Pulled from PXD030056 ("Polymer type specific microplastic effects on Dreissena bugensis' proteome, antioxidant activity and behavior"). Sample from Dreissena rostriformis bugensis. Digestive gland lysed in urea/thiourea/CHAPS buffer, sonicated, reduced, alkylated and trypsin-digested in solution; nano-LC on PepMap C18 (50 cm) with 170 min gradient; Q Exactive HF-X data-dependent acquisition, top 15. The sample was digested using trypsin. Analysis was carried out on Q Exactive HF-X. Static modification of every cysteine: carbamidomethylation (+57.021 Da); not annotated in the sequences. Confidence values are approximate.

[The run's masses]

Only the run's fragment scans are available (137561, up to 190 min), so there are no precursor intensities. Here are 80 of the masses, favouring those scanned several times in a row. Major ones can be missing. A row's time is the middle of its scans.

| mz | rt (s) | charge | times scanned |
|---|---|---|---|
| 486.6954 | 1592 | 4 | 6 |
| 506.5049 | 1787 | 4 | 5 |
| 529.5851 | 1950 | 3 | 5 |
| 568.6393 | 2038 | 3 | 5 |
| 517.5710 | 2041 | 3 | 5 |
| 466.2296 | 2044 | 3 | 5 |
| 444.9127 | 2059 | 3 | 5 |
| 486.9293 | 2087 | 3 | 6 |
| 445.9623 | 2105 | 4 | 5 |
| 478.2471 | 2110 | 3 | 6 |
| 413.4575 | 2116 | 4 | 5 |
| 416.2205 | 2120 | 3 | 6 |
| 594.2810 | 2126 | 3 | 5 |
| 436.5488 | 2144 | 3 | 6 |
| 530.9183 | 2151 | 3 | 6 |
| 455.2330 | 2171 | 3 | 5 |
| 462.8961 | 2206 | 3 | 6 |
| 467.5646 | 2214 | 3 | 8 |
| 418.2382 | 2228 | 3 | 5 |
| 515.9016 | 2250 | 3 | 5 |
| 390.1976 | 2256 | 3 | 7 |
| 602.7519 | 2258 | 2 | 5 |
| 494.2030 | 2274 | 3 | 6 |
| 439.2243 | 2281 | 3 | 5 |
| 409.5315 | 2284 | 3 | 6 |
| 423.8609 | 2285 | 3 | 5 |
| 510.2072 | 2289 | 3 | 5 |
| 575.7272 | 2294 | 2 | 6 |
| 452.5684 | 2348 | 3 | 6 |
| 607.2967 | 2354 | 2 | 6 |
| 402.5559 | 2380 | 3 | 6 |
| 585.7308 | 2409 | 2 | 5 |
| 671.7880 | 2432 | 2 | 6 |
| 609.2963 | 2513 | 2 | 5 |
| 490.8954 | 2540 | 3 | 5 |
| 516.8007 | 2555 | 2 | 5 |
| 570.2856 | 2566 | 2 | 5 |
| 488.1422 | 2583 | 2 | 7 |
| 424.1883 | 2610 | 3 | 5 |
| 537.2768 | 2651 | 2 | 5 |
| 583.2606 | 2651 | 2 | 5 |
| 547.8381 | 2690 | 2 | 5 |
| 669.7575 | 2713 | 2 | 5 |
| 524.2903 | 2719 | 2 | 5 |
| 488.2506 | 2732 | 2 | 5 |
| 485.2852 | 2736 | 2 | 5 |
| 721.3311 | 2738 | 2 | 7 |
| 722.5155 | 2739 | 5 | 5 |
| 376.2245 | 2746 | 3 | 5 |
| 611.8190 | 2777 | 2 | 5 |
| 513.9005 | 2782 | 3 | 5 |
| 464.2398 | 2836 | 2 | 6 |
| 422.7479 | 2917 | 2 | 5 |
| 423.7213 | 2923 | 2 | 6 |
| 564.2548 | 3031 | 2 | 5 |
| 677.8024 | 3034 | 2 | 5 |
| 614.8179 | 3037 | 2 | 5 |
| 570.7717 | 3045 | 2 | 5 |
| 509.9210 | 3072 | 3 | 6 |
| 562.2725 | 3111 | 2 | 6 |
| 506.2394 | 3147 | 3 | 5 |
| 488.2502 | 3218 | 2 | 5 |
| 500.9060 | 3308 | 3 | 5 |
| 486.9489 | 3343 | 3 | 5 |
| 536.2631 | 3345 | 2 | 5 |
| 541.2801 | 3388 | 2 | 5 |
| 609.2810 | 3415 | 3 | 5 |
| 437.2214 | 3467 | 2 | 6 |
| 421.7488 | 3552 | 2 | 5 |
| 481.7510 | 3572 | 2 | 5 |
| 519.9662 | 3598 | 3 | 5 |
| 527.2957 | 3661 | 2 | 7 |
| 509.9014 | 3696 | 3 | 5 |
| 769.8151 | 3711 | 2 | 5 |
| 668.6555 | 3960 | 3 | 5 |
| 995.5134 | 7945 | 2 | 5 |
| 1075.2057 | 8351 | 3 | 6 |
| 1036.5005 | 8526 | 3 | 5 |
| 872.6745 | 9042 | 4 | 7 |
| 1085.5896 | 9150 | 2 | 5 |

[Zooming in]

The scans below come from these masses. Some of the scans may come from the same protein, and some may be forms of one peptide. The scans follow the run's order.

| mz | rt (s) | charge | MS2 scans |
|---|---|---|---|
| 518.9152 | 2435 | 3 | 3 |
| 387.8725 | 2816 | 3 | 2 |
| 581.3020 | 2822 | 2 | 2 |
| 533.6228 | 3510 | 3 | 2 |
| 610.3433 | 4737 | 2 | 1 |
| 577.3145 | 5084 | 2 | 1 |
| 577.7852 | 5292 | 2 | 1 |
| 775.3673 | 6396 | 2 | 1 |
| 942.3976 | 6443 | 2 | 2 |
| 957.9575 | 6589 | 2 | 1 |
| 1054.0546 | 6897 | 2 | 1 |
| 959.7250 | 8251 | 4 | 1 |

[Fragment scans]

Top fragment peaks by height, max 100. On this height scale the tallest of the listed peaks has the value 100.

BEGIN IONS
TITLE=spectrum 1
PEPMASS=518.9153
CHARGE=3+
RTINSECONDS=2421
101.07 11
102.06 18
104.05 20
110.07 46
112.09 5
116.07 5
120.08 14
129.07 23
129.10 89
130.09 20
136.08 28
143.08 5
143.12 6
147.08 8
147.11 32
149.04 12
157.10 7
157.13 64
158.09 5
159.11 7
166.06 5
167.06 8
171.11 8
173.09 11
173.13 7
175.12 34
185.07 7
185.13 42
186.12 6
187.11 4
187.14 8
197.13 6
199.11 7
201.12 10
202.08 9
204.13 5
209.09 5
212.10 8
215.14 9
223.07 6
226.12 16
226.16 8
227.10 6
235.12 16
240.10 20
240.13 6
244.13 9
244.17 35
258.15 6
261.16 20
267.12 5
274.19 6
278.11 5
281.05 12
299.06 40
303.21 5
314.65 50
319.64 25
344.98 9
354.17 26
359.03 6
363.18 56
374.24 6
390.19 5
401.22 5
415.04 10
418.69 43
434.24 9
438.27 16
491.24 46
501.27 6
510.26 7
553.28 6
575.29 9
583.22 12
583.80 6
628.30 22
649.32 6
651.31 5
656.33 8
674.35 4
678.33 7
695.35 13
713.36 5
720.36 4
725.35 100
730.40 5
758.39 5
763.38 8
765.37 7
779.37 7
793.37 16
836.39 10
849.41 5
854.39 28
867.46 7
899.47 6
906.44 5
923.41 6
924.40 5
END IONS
Ions assigned: 147.11 (y1), 261.16 (y2), 374.24 (y3), 244.17 (y4^2), 730.40 (y6), 867.46 (y7), 434.24 (y7^2), 583.80 (y10^2), 649.32 (y11^2), 713.36 (y12^2), 129.10 (y1-H2O), 130.09 (y1-NH3), 244.13 (y2-NH3), 575.29 (y10-NH3^2), 240.10 (b2-H2O), 102.06 (a1), 101.07 (imm Q), 104.05 (imm M), 110.07 (imm H)
Leading candidate: EQMNNAHQDLINK
Certainty: very strong, 99%

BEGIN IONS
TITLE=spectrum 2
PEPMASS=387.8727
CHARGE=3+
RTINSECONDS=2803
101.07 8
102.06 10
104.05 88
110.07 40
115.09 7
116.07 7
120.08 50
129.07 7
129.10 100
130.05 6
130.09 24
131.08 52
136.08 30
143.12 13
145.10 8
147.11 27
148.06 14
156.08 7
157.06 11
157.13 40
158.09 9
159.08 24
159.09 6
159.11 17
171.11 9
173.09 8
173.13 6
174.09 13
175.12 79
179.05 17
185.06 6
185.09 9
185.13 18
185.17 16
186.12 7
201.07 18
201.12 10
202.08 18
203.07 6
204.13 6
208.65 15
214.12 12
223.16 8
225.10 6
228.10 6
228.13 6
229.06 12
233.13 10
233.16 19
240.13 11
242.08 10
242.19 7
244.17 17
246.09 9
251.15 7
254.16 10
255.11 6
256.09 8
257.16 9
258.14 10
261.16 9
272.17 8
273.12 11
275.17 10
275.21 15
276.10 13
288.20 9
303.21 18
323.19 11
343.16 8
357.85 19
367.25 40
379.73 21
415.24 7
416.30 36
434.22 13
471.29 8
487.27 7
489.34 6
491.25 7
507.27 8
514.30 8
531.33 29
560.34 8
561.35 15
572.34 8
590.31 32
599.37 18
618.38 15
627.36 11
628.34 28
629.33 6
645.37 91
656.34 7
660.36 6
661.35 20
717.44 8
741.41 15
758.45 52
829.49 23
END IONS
Ions assigned: 175.12 (y1), 303.21 (y2), 416.30 (y3), 208.65 (y3^2), 531.33 (y4), 645.37 (y5), 323.19 (y5^2), 758.45 (y6), 379.73 (y6^2), 829.49 (y7), 415.24 (y7^2), 246.09 (b2), 158.09 (y1-NH3), 514.30 (y4-NH3), 257.16 (y4-H2O^2), 627.36 (y5-H2O), 628.34 (y5-NH3), 507.27 (y9-NH3^2), 229.06 (b2-NH3), 255.11 (int(NSA-H2O)), 273.12 (int(NSA)), 343.16 (int(LND)), 104.05 (imm M)
Leading candidate: MNSALNDLKR
Certainty: very strong, 99%

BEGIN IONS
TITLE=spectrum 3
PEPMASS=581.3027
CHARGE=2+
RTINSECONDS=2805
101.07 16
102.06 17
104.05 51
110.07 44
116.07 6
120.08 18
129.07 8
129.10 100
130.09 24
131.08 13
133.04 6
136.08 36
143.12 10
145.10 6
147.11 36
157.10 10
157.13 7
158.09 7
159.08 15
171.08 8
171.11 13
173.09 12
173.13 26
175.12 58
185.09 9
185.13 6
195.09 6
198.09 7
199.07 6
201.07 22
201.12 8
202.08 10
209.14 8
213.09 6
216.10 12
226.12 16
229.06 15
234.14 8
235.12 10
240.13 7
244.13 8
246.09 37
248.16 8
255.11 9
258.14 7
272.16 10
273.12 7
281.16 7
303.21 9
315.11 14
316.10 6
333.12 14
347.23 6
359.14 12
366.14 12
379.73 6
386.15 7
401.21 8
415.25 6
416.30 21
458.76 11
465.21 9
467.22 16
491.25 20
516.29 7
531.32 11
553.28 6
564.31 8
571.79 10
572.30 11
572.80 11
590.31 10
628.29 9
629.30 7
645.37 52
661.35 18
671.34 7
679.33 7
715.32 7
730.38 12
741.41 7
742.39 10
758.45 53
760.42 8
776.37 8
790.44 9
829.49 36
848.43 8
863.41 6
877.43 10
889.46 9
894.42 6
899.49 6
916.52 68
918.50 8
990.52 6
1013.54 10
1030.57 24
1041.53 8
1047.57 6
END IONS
The same neutral mass as scan 2, in a different charge state and at about the same time. Shared peaks include that scan's y2, y3, y4, y5, y6, y6^2, y7 and y7^2.
Ions assigned: 175.12 (y1), 303.21 (y2), 416.30 (y3), 531.32 (y4), 645.37 (y5), 758.45 (y6), 379.73 (y6^2), 829.49 (y7), 415.25 (y7^2), 916.52 (y8), 458.76 (y8^2), 1030.57 (y9), 246.09 (b2), 333.12 (b3), 158.09 (y1-NH3), 899.49 (y8-NH3), 1013.54 (y9-NH3), 229.06 (b2-NH3), 315.11 (b3-H2O), 316.10 (b3-NH3), 386.15 (b4-H2O), 572.30 (precursor-H2O^2), 572.80 (precursor-NH3^2), 255.11 (int(NSA-H2O)), 272.16 (int(SAL)), 273.12 (int(NSA)), 104.05 (imm M)
Leading candidate: MNSALNDLKR
Certainty: very strong, 99%

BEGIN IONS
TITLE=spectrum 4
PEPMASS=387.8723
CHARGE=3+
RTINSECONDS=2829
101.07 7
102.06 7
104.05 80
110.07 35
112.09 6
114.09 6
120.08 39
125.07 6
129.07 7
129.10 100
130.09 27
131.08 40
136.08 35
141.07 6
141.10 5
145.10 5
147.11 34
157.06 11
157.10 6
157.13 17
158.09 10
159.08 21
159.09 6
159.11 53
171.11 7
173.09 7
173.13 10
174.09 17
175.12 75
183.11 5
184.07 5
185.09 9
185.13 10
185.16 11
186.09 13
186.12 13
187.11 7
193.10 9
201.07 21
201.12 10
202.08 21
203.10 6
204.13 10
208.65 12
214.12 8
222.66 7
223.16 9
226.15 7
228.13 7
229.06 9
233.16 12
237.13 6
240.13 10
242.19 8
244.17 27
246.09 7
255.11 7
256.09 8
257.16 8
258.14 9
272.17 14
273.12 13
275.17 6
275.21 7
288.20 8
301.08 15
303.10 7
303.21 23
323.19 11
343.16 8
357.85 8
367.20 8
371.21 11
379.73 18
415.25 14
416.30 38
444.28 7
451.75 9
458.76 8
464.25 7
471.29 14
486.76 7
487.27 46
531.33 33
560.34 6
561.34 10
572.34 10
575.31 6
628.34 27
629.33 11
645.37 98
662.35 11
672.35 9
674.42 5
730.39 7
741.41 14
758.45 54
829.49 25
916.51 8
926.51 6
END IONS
The same precursor as scan 2 and at about the same time. The peaks in common include scan 2's y3^2, y4, y5, y5^2, y6, y6^2, y7 and y7^2.
Ions assigned: 175.12 (y1), 303.21 (y2), 416.30 (y3), 208.65 (y3^2), 531.33 (y4), 645.37 (y5), 323.19 (y5^2), 758.45 (y6), 379.73 (y6^2), 829.49 (y7), 415.25 (y7^2), 458.76 (y8^2), 246.09 (b2), 158.09 (y1-NH3), 257.16 (y4-H2O^2), 628.34 (y5-NH3), 229.06 (b2-NH3), 255.11 (int(NSA-H2O)), 273.12 (int(NSA)), 343.16 (int(LND)), 104.05 (imm M), 112.09 (imm R-NH3)
Leading candidate: MNSALNDLKR
Certainty: very strong, 99%

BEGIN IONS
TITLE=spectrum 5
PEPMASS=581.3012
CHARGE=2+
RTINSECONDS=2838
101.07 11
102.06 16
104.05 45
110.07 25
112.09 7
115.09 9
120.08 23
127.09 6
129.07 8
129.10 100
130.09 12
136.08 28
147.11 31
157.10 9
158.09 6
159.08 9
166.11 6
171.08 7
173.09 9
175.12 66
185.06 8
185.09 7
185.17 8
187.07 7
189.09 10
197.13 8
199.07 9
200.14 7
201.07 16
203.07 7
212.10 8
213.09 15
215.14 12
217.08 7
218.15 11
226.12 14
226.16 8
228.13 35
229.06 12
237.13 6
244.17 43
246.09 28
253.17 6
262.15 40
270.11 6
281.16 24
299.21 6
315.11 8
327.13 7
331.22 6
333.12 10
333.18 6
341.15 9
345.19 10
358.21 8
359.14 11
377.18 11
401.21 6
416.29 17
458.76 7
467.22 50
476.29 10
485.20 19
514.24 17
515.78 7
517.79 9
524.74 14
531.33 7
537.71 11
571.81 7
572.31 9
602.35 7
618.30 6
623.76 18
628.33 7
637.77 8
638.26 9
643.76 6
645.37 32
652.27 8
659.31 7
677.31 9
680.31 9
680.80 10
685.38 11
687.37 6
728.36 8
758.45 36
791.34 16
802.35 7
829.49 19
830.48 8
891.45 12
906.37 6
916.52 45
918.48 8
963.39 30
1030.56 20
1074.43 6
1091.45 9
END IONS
The same precursor as scan 3. Shared peaks include that scan's y3, y4, y5, y6, y7, y8, y8^2 and y9.
Ions assigned: 175.12 (y1), 416.29 (y3), 531.33 (y4), 645.37 (y5), 758.45 (y6), 829.49 (y7), 916.52 (y8), 458.76 (y8^2), 1030.56 (y9), 515.78 (y9^2), 246.09 (b2), 333.12 (b3), 158.09 (y1-NH3), 628.33 (y5-NH3), 229.06 (b2-NH3), 315.11 (b3-H2O), 104.05 (imm M), 112.09 (imm R-NH3)
Leading candidate: MNSALNDLKR
Certainty: strong, 90%

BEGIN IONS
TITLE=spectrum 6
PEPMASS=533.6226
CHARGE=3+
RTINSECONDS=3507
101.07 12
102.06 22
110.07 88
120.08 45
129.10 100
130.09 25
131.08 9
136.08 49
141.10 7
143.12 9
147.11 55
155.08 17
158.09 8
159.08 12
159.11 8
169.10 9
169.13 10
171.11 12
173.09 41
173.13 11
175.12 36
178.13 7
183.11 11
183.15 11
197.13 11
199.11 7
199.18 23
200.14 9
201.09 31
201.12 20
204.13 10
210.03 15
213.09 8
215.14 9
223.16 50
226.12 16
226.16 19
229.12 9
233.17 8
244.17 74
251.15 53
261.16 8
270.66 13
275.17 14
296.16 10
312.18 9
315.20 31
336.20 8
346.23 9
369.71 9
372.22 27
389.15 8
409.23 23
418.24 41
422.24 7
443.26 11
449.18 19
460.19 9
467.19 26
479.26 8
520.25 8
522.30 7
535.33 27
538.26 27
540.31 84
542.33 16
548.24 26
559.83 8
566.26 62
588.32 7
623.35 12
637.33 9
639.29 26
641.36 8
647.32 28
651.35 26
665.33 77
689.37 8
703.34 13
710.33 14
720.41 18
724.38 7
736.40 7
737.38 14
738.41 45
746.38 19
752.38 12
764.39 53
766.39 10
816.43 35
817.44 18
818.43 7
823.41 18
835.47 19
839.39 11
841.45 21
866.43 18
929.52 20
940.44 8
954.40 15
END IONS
Ions assigned: 147.11 (y1), 315.20 (y3), 372.22 (y4), 443.26 (y5), 540.31 (y6), 270.66 (y6^2), 641.36 (y7), 738.41 (y8), 369.71 (y8^2), 835.47 (y9), 418.24 (y9^2), 201.09 (b2), 467.19 (b4), 566.26 (b5), 665.33 (b6), 764.39 (b7), 129.10 (y1-H2O), 130.09 (y1-NH3), 200.14 (y2-H2O), 201.12 (y2-NH3), 623.35 (y7-H2O), 312.18 (y7-H2O^2), 720.41 (y8-H2O), 409.23 (y9-H2O^2), 449.18 (b4-H2O), 548.24 (b5-H2O), 647.32 (b6-H2O), 746.38 (b7-H2O), 102.06 (a1), 173.09 (a2), 538.26 (a5), 637.33 (a6), 736.40 (a7), 141.10 (int(PA-CO)), 155.08 (int(GP)), 169.10 (int(PA)), 169.13 (int(VP-CO)), 171.11 (int(PT-CO)), 197.13 (int(VP)), 199.11 (int(PT)), 226.12 (int(PAG)), 296.16 (int(PPT)), 336.20 (int(HVV)), 110.07 (imm H)
Leading candidate: EAEHVVVPPTPAGPAK
Certainty: very strong, 98%

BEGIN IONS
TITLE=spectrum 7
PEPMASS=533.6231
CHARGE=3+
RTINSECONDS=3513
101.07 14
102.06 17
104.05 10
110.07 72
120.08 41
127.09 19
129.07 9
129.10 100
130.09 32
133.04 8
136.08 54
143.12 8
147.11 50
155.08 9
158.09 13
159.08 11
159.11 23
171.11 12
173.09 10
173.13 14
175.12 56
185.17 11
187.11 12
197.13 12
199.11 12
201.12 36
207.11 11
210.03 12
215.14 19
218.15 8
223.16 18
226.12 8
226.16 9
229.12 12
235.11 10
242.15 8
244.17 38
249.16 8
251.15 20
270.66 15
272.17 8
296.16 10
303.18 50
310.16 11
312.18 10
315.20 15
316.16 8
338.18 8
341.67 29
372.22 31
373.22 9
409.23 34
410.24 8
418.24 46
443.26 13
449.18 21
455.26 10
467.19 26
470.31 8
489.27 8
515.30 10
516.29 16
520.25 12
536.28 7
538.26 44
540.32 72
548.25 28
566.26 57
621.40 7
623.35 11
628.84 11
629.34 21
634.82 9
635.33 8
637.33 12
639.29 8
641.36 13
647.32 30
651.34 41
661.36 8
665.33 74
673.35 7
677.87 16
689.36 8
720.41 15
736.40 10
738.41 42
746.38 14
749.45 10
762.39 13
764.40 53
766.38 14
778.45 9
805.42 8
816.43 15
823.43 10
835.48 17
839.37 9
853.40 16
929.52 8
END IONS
Same precursor as scan 6 and at about the same time. Shared peaks include scan 6's y4, y5, y6, y6^2, y7, y8, y9 and y9^2.
Ions assigned: 147.11 (y1), 218.15 (y2), 315.20 (y3), 372.22 (y4), 443.26 (y5), 540.32 (y6), 270.66 (y6^2), 641.36 (y7), 738.41 (y8), 835.48 (y9), 418.24 (y9^2), 467.19 (b4), 566.26 (b5), 665.33 (b6), 764.40 (b7), 129.10 (y1-H2O), 130.09 (y1-NH3), 201.12 (y2-NH3), 623.35 (y7-H2O), 312.18 (y7-H2O^2), 720.41 (y8-H2O), 409.23 (y9-H2O^2), 449.18 (b4-H2O), 548.25 (b5-H2O), 647.32 (b6-H2O), 746.38 (b7-H2O), 102.06 (a1), 173.09 (a2), 538.26 (a5), 637.33 (a6), 736.40 (a7), 101.07 (int(AG-CO)), 127.09 (int(GP-CO)), 129.07 (int(AG)), 155.08 (int(GP)), 171.11 (int(PT-CO)), 197.13 (int(VP)), 199.11 (int(PT)), 226.12 (int(PAG)), 296.16 (int(PPT)), 110.07 (imm H)
Leading candidate: EAEHVVVPPTPAGPAK
Certainty: very strong, 99%

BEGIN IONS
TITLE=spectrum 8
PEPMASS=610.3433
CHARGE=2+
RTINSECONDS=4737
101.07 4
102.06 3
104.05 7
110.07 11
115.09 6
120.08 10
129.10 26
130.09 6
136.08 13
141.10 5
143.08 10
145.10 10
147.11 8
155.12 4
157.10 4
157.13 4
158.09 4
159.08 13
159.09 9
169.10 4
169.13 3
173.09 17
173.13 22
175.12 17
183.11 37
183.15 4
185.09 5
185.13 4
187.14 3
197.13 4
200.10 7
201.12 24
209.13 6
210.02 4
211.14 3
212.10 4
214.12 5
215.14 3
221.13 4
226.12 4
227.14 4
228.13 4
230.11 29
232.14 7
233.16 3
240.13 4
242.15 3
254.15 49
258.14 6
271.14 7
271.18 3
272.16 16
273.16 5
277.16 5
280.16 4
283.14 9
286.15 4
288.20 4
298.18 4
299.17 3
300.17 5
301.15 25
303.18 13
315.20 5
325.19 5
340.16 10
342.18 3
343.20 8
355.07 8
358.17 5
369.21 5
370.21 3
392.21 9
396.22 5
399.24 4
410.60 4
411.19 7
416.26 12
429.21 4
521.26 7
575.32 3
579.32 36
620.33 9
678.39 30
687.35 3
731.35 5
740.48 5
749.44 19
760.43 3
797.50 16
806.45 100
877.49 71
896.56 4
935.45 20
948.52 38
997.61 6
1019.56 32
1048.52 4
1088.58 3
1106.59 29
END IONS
Ions assigned: 175.12 (y1), 232.14 (y2), 303.18 (y3), 416.26 (y4), 579.32 (y5), 678.39 (y6), 806.45 (y8), 877.49 (y9), 948.52 (y10), 1019.56 (y11), 1106.59 (y12), 201.12 (b2), 272.16 (b3), 343.20 (b4), 158.09 (y1-NH3), 286.15 (y3-NH3), 1088.58 (y12-H2O), 183.11 (b2-H2O), 254.15 (b3-H2O), 325.19 (b4-H2O), 396.22 (b5-H2O), 173.13 (a2), 315.20 (a4), 115.09 (int(AA-CO)), 143.08 (int(AA)), 157.13 (int(LA-CO)), 159.08 (int(SA)), 185.13 (int(LA)), 200.10 (int(AAG)), 212.10 (int(SAA-H2O)), 214.12 (int(AAA)), 228.13 (int(GAV)), 230.11 (int(SAA)), 242.15 (int(LAG)), 271.14 (int(AAAG)), 277.16 (int(YL)), 299.17 (int(AGAV)), 301.15 (int(SAAA)), 136.08 (imm Y)
Leading candidate: ISAAAGAVYLAGR
Certainty: very strong, 99%

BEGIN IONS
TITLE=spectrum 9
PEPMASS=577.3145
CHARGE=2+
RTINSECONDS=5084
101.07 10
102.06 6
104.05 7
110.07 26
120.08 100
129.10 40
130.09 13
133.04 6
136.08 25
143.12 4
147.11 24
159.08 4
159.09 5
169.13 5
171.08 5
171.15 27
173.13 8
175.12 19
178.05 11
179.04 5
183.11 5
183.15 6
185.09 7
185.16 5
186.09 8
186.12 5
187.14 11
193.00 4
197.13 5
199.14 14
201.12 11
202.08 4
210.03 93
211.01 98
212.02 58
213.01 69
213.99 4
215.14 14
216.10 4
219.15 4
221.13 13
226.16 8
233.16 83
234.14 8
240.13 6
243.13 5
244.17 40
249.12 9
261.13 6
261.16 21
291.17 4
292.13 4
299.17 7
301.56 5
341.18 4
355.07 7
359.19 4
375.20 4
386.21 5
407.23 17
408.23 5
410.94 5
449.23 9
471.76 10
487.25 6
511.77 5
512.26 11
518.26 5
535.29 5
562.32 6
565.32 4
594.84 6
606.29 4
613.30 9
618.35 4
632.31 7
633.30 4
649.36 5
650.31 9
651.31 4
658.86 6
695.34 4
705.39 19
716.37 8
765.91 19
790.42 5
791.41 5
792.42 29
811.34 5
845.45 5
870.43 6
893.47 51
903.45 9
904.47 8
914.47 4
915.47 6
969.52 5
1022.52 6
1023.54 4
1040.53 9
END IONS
Ions assigned: 147.11 (y1), 244.17 (y2), 407.23 (y3), 535.29 (y4), 705.39 (y6), 792.42 (y7), 893.47 (y8), 1040.53 (y9), 261.16 (b2), 449.23 (b4), 129.10 (y1-H2O), 130.09 (y1-NH3), 226.16 (y2-H2O), 518.26 (y4-NH3), 1022.52 (y9-H2O), 511.77 (y9-H2O^2), 512.26 (y9-NH3^2), 233.16 (a2), 299.17 (int(GLQ)), 359.19 (int(TSGL)), 386.21 (int(SGLQ)), 101.07 (imm Q), 120.08 (imm F), 136.08 (imm Y)
Leading candidate: LFTSGLQYPK
Certainty: very strong, 99%

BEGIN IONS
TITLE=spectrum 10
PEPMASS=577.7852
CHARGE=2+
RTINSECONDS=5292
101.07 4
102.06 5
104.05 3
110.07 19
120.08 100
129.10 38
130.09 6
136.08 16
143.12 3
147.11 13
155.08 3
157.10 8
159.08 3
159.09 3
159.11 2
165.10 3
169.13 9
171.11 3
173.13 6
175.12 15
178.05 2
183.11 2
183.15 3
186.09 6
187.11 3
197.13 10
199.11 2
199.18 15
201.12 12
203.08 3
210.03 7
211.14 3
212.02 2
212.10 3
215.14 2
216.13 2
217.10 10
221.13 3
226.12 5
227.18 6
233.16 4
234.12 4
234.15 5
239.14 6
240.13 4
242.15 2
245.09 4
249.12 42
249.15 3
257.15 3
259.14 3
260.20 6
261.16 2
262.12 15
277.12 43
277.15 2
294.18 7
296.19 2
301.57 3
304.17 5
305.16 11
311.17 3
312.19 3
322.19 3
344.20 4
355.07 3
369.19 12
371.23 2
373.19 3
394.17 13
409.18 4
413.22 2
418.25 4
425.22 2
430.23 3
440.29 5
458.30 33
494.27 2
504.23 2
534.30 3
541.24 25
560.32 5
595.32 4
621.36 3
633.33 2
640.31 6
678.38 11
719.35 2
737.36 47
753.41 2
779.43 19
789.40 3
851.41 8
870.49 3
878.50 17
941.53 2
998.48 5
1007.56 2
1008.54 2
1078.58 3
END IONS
Ions assigned: 147.11 (y1), 234.15 (y2), 394.17 (y3), 541.24 (y4), 640.31 (y5), 737.36 (y6), 369.19 (y6^2), 851.41 (y7), 998.48 (y8), 157.10 (b2), 304.17 (b3), 130.09 (y1-NH3), 216.13 (y2-H2O), 719.35 (y6-H2O), 129.10 (a2), 311.17 (int(NPV)), 344.20 (int(PVF)), 504.23 (int(PVFC)), 120.08 (imm F)
Leading candidate: GVFNPVFCSK
Certainty: very strong, 99%
Probably co-isolated: FEVTGYPTLK (2+, m/z 577.81): 260.20 (y2), 277.12 (b2), 458.30 (y4), 621.36 (y5), 678.38 (y6), 779.43 (y7), 878.50 (y8)

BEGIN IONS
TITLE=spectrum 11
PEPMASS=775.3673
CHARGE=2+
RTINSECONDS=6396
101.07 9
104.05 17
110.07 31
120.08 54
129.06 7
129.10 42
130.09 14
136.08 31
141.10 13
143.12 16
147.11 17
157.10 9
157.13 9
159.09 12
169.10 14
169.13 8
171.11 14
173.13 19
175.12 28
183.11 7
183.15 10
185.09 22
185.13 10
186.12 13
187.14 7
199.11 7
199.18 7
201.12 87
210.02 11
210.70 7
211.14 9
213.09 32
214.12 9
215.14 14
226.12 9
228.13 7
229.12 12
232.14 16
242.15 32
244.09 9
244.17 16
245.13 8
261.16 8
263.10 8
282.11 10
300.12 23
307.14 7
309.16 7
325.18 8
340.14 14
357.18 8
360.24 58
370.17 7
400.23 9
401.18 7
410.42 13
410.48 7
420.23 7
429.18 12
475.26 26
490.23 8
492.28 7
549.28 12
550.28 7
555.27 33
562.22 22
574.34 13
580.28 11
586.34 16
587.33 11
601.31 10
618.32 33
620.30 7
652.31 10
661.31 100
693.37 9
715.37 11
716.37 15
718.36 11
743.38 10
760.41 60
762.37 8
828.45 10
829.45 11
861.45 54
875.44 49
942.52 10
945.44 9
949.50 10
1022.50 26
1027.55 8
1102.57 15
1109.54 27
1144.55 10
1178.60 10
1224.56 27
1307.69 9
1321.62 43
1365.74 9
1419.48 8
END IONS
Ions assigned: 175.12 (y1), 232.14 (y2), 360.24 (y3), 475.26 (y4), 574.34 (y5), 760.41 (y6), 875.44 (y7), 1022.50 (y8), 1109.54 (y9), 555.27 (y9^2), 1224.56 (y10), 1321.62 (y11), 661.31 (y11^2), 229.12 (b2), 743.38 (y6-NH3), 652.31 (y11-H2O^2), 201.12 (a2), 282.11 (int(PDS-H2O)), 300.12 (int(PDS)), 401.18 (int(DWV)), 562.22 (int(PDSFD)), 120.08 (imm F), 159.09 (imm W)
Leading candidate: DLPDSFDWVDKGR
Certainty: very strong, 99%

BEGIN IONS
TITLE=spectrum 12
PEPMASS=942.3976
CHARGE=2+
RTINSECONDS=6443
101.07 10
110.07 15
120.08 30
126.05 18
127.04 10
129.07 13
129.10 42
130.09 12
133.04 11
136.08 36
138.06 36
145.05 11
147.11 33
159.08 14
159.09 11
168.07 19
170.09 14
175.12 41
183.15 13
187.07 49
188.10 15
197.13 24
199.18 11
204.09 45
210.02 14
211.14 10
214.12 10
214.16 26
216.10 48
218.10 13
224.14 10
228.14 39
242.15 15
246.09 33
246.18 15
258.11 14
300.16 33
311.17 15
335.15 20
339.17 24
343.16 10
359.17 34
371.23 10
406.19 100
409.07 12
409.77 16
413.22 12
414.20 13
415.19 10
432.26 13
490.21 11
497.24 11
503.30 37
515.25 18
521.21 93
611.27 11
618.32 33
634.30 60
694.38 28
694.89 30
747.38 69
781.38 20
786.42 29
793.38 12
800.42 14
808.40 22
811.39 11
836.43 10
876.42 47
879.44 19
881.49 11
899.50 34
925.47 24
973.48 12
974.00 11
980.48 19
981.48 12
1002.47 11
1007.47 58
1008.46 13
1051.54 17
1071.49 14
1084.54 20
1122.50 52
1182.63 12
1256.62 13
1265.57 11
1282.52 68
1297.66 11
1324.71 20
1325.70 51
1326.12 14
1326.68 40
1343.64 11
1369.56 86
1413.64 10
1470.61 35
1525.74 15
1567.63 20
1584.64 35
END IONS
Ions assigned: 175.12 (y1), 335.15 (y2), 406.19 (y3), 521.21 (y4), 634.30 (y5), 747.38 (y6), 876.42 (y7), 1007.47 (y8), 1122.50 (y9), 1282.52 (y10), 1369.56 (y11), 1470.61 (y12), 1584.64 (y13), 187.07 (b2), 300.16 (b3), 414.20 (b4), 515.25 (b5), 1567.63 (y13-NH3), 497.24 (b5-H2O), 159.08 (a2), 133.04 (imm C(cam))
Leading candidate: DAINTSCDMELLDACR
Certainty: very strong, 99%

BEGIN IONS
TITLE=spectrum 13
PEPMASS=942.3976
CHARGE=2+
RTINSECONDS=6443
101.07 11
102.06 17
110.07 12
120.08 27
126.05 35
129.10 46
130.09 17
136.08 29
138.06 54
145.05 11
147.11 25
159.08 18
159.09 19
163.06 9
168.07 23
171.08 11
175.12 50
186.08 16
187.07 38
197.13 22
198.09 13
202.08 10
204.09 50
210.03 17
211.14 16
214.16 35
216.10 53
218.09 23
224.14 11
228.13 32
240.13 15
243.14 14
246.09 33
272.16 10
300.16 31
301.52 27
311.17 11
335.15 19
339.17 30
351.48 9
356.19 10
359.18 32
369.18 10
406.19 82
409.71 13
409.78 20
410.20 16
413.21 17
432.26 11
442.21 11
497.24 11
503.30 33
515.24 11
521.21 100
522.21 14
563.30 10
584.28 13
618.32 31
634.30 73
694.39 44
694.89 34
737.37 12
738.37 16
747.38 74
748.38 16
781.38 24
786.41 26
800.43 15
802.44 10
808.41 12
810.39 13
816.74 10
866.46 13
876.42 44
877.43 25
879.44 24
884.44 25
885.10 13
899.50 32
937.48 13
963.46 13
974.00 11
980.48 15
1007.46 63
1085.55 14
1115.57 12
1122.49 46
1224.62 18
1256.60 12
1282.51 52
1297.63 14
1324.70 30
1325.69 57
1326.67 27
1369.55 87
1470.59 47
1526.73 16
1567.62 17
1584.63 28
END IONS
Same precursor as scan 12 and at about the same time. The peaks in common include scan 12's y6, y7, y8, y9, y10, y11, y12 and y13.
Ions assigned: 175.12 (y1), 335.15 (y2), 406.19 (y3), 521.21 (y4), 634.30 (y5), 747.38 (y6), 876.42 (y7), 1007.46 (y8), 1122.49 (y9), 1282.51 (y10), 1369.55 (y11), 1470.59 (y12), 1584.63 (y13), 187.07 (b2), 300.16 (b3), 515.24 (b5), 1567.62 (y13-NH3), 497.24 (b5-H2O), 584.28 (b6-H2O), 159.08 (a2), 272.16 (a3), 102.06 (imm E)
Leading candidate: DAINTSCDMELLDACR
Certainty: very strong, 99%
Probably co-isolated: EKLCYVALDFEQEM[Oxidation]ATAASSSSLEK (3+, m/z 941.78): 147.11 (y1), 563.30 (y5), 737.37 (y7), 808.41 (y8), 879.44 (y9)

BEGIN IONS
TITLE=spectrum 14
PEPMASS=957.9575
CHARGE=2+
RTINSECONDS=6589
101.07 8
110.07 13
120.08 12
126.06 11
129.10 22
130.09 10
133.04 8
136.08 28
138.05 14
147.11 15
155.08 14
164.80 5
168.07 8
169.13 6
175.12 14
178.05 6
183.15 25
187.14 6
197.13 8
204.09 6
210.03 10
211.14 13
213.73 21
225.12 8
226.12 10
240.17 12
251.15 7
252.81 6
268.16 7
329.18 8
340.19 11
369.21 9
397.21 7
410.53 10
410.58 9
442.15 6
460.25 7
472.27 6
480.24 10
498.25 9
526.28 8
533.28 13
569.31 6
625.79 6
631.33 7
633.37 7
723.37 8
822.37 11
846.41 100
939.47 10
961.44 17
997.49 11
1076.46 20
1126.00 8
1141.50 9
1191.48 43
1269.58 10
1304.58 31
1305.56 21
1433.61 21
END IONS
Ions assigned: 175.12 (y1), 533.28 (y5), 846.41 (y8), 961.44 (y9), 1076.46 (y10), 1191.48 (y11), 1304.58 (y12), 1433.61 (y13), 822.37 (y15^2), 369.21 (b4), 197.13 (b2-H2O), 187.14 (a2), 268.16 (int(GPI)), 340.19 (int(PIE)), 397.21 (int(GPIE)), 120.08 (imm F)
Leading candidate: ITGPIELDDDPSEGFGPR
Certainty: very strong, 99%

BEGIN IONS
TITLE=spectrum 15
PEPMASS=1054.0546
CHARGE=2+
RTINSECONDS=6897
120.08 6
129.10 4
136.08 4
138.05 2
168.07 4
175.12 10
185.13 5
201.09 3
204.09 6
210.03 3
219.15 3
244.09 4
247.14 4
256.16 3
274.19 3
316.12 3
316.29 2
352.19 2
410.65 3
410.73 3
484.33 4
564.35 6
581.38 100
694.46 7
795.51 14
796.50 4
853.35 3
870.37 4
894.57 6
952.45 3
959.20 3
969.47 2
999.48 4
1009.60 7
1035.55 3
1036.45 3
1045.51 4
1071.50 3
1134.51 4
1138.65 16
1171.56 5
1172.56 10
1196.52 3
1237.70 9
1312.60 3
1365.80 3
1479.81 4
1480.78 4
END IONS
Ions assigned: none made
Leading candidate: no reliable match

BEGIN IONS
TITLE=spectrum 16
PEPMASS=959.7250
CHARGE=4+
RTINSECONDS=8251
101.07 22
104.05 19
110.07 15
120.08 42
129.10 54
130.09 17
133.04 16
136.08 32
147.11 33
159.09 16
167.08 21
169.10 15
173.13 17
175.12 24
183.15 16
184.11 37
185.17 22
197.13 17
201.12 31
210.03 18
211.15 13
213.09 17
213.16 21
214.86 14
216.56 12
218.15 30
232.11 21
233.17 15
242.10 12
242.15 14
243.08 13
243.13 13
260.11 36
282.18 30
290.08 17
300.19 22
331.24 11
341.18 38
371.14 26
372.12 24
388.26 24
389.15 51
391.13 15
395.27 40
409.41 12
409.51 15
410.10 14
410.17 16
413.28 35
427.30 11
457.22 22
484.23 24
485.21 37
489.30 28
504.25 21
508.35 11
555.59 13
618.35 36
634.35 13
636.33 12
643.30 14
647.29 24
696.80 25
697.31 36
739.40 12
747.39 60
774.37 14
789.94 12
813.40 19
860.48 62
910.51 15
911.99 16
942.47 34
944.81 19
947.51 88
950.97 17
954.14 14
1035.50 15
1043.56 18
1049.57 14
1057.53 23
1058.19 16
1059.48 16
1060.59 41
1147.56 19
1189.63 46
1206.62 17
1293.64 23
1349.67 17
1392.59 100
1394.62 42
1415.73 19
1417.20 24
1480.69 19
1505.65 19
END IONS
Ions assigned: 147.11 (y1), 218.15 (y2), 331.24 (y3), 388.26 (y4), 489.30 (y5), 618.35 (y6), 747.39 (y7), 860.48 (y8), 947.51 (y9), 1060.59 (y10), 1189.63 (y11), 1349.67 (y12), 1480.69 (y13), 1057.53 (y29^3), 260.11 (b2), 389.15 (b3), 129.10 (y1-H2O), 130.09 (y1-NH3), 201.12 (y2-NH3), 1043.56 (y10-NH3), 242.10 (b2-H2O), 243.08 (b2-NH3), 371.14 (b3-H2O), 372.12 (b3-NH3), 484.23 (b4-H2O), 485.21 (b4-NH3), 647.29 (b5-H2O), 101.07 (a1), 232.11 (a2), 185.17 (int(VL-CO)), 197.13 (int(PV)), 213.09 (int(PD)), 213.16 (int(VL)), 242.15 (int(GLA)), 243.13 (int(EI)), 290.08 (int(CE)), 341.18 (int(PDK)), 504.25 (int(YPDK)), 634.35 (int(PDKPPV)), 104.05 (imm M), 133.04 (imm C(cam)), 136.08 (imm Y)
Leading candidate: QMEIYPDKPPVLMVAGKDDLNMCELSLEETGLAK at M+1
Certainty: strong, 95%

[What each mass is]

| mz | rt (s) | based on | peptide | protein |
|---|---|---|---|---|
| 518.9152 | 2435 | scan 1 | EQMNNAHQDLINK | Unconventional myosin-VI (A0A9D4JXB7) |
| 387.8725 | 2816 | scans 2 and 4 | MNSALNDLKR | Unconventional myosin-VI (A0A9D4JXB7) |
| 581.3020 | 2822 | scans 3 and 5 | MNSALNDLKR | Unconventional myosin-VI (A0A9D4JXB7) |
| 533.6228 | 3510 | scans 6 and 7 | EAEHVVVPPTPAGPAK | Unconventional myosin-VI (A0A9D4JXB7) |
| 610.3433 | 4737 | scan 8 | ISAAAGAVYLAGR | Glutathione S-transferase 3, mitochondrial (A0A9D4LF80) |
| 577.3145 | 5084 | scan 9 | LFTSGLQYPK | Glutathione S-transferase 3, mitochondrial (A0A9D4LF80) |
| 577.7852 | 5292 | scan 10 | GVFNPVFCSK | Uncharacterized protein (A0A9D4RME7) |
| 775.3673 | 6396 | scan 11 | DLPDSFDWVDKGR | Uncharacterized protein (A0A9D4RME7) |
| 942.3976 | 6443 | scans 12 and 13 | DAINTSCDMELLDACR | Unconventional myosin-VI (A0A9D4JXB7) |
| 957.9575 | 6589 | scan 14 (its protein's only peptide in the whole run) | ITGPIELDDDPSEGFGPR | Uncharacterized protein (A0A9D4DPQ0) (rests on one peptide) |
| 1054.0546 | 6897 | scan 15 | unknown | - |
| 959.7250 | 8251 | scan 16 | QMEIYPDKPPVLMVAGKDDLNMCELSLEETGLAK at M+1 | Unconventional myosin-VI (A0A9D4JXB7) |

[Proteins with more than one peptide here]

- Scans 1, 2, 3, 4, 5, 6, 7, 12, 13 and 16: 5 peptides of Unconventional myosin-VI (DPMN_128365, A0A9D4JXB7, Dreissena polymorpha). These scans cover residues 900-922, 1072-1087, 1122-1137 and 1182-1215 of its 1259 residues.
- Scans 8 and 9: 2 peptides of Glutathione S-transferase 3, mitochondrial (DPMN_100136, A0A9D4LF80, Dreissena polymorpha). These scans cover residues 79-101 of its 147 residues.
- Scans 10 and 11: 2 peptides of Uncharacterized protein (DPMN_037518, A0A9D4RME7, Dreissena polymorpha). These scans cover residues 119-131 and 308-317 of its 380 residues.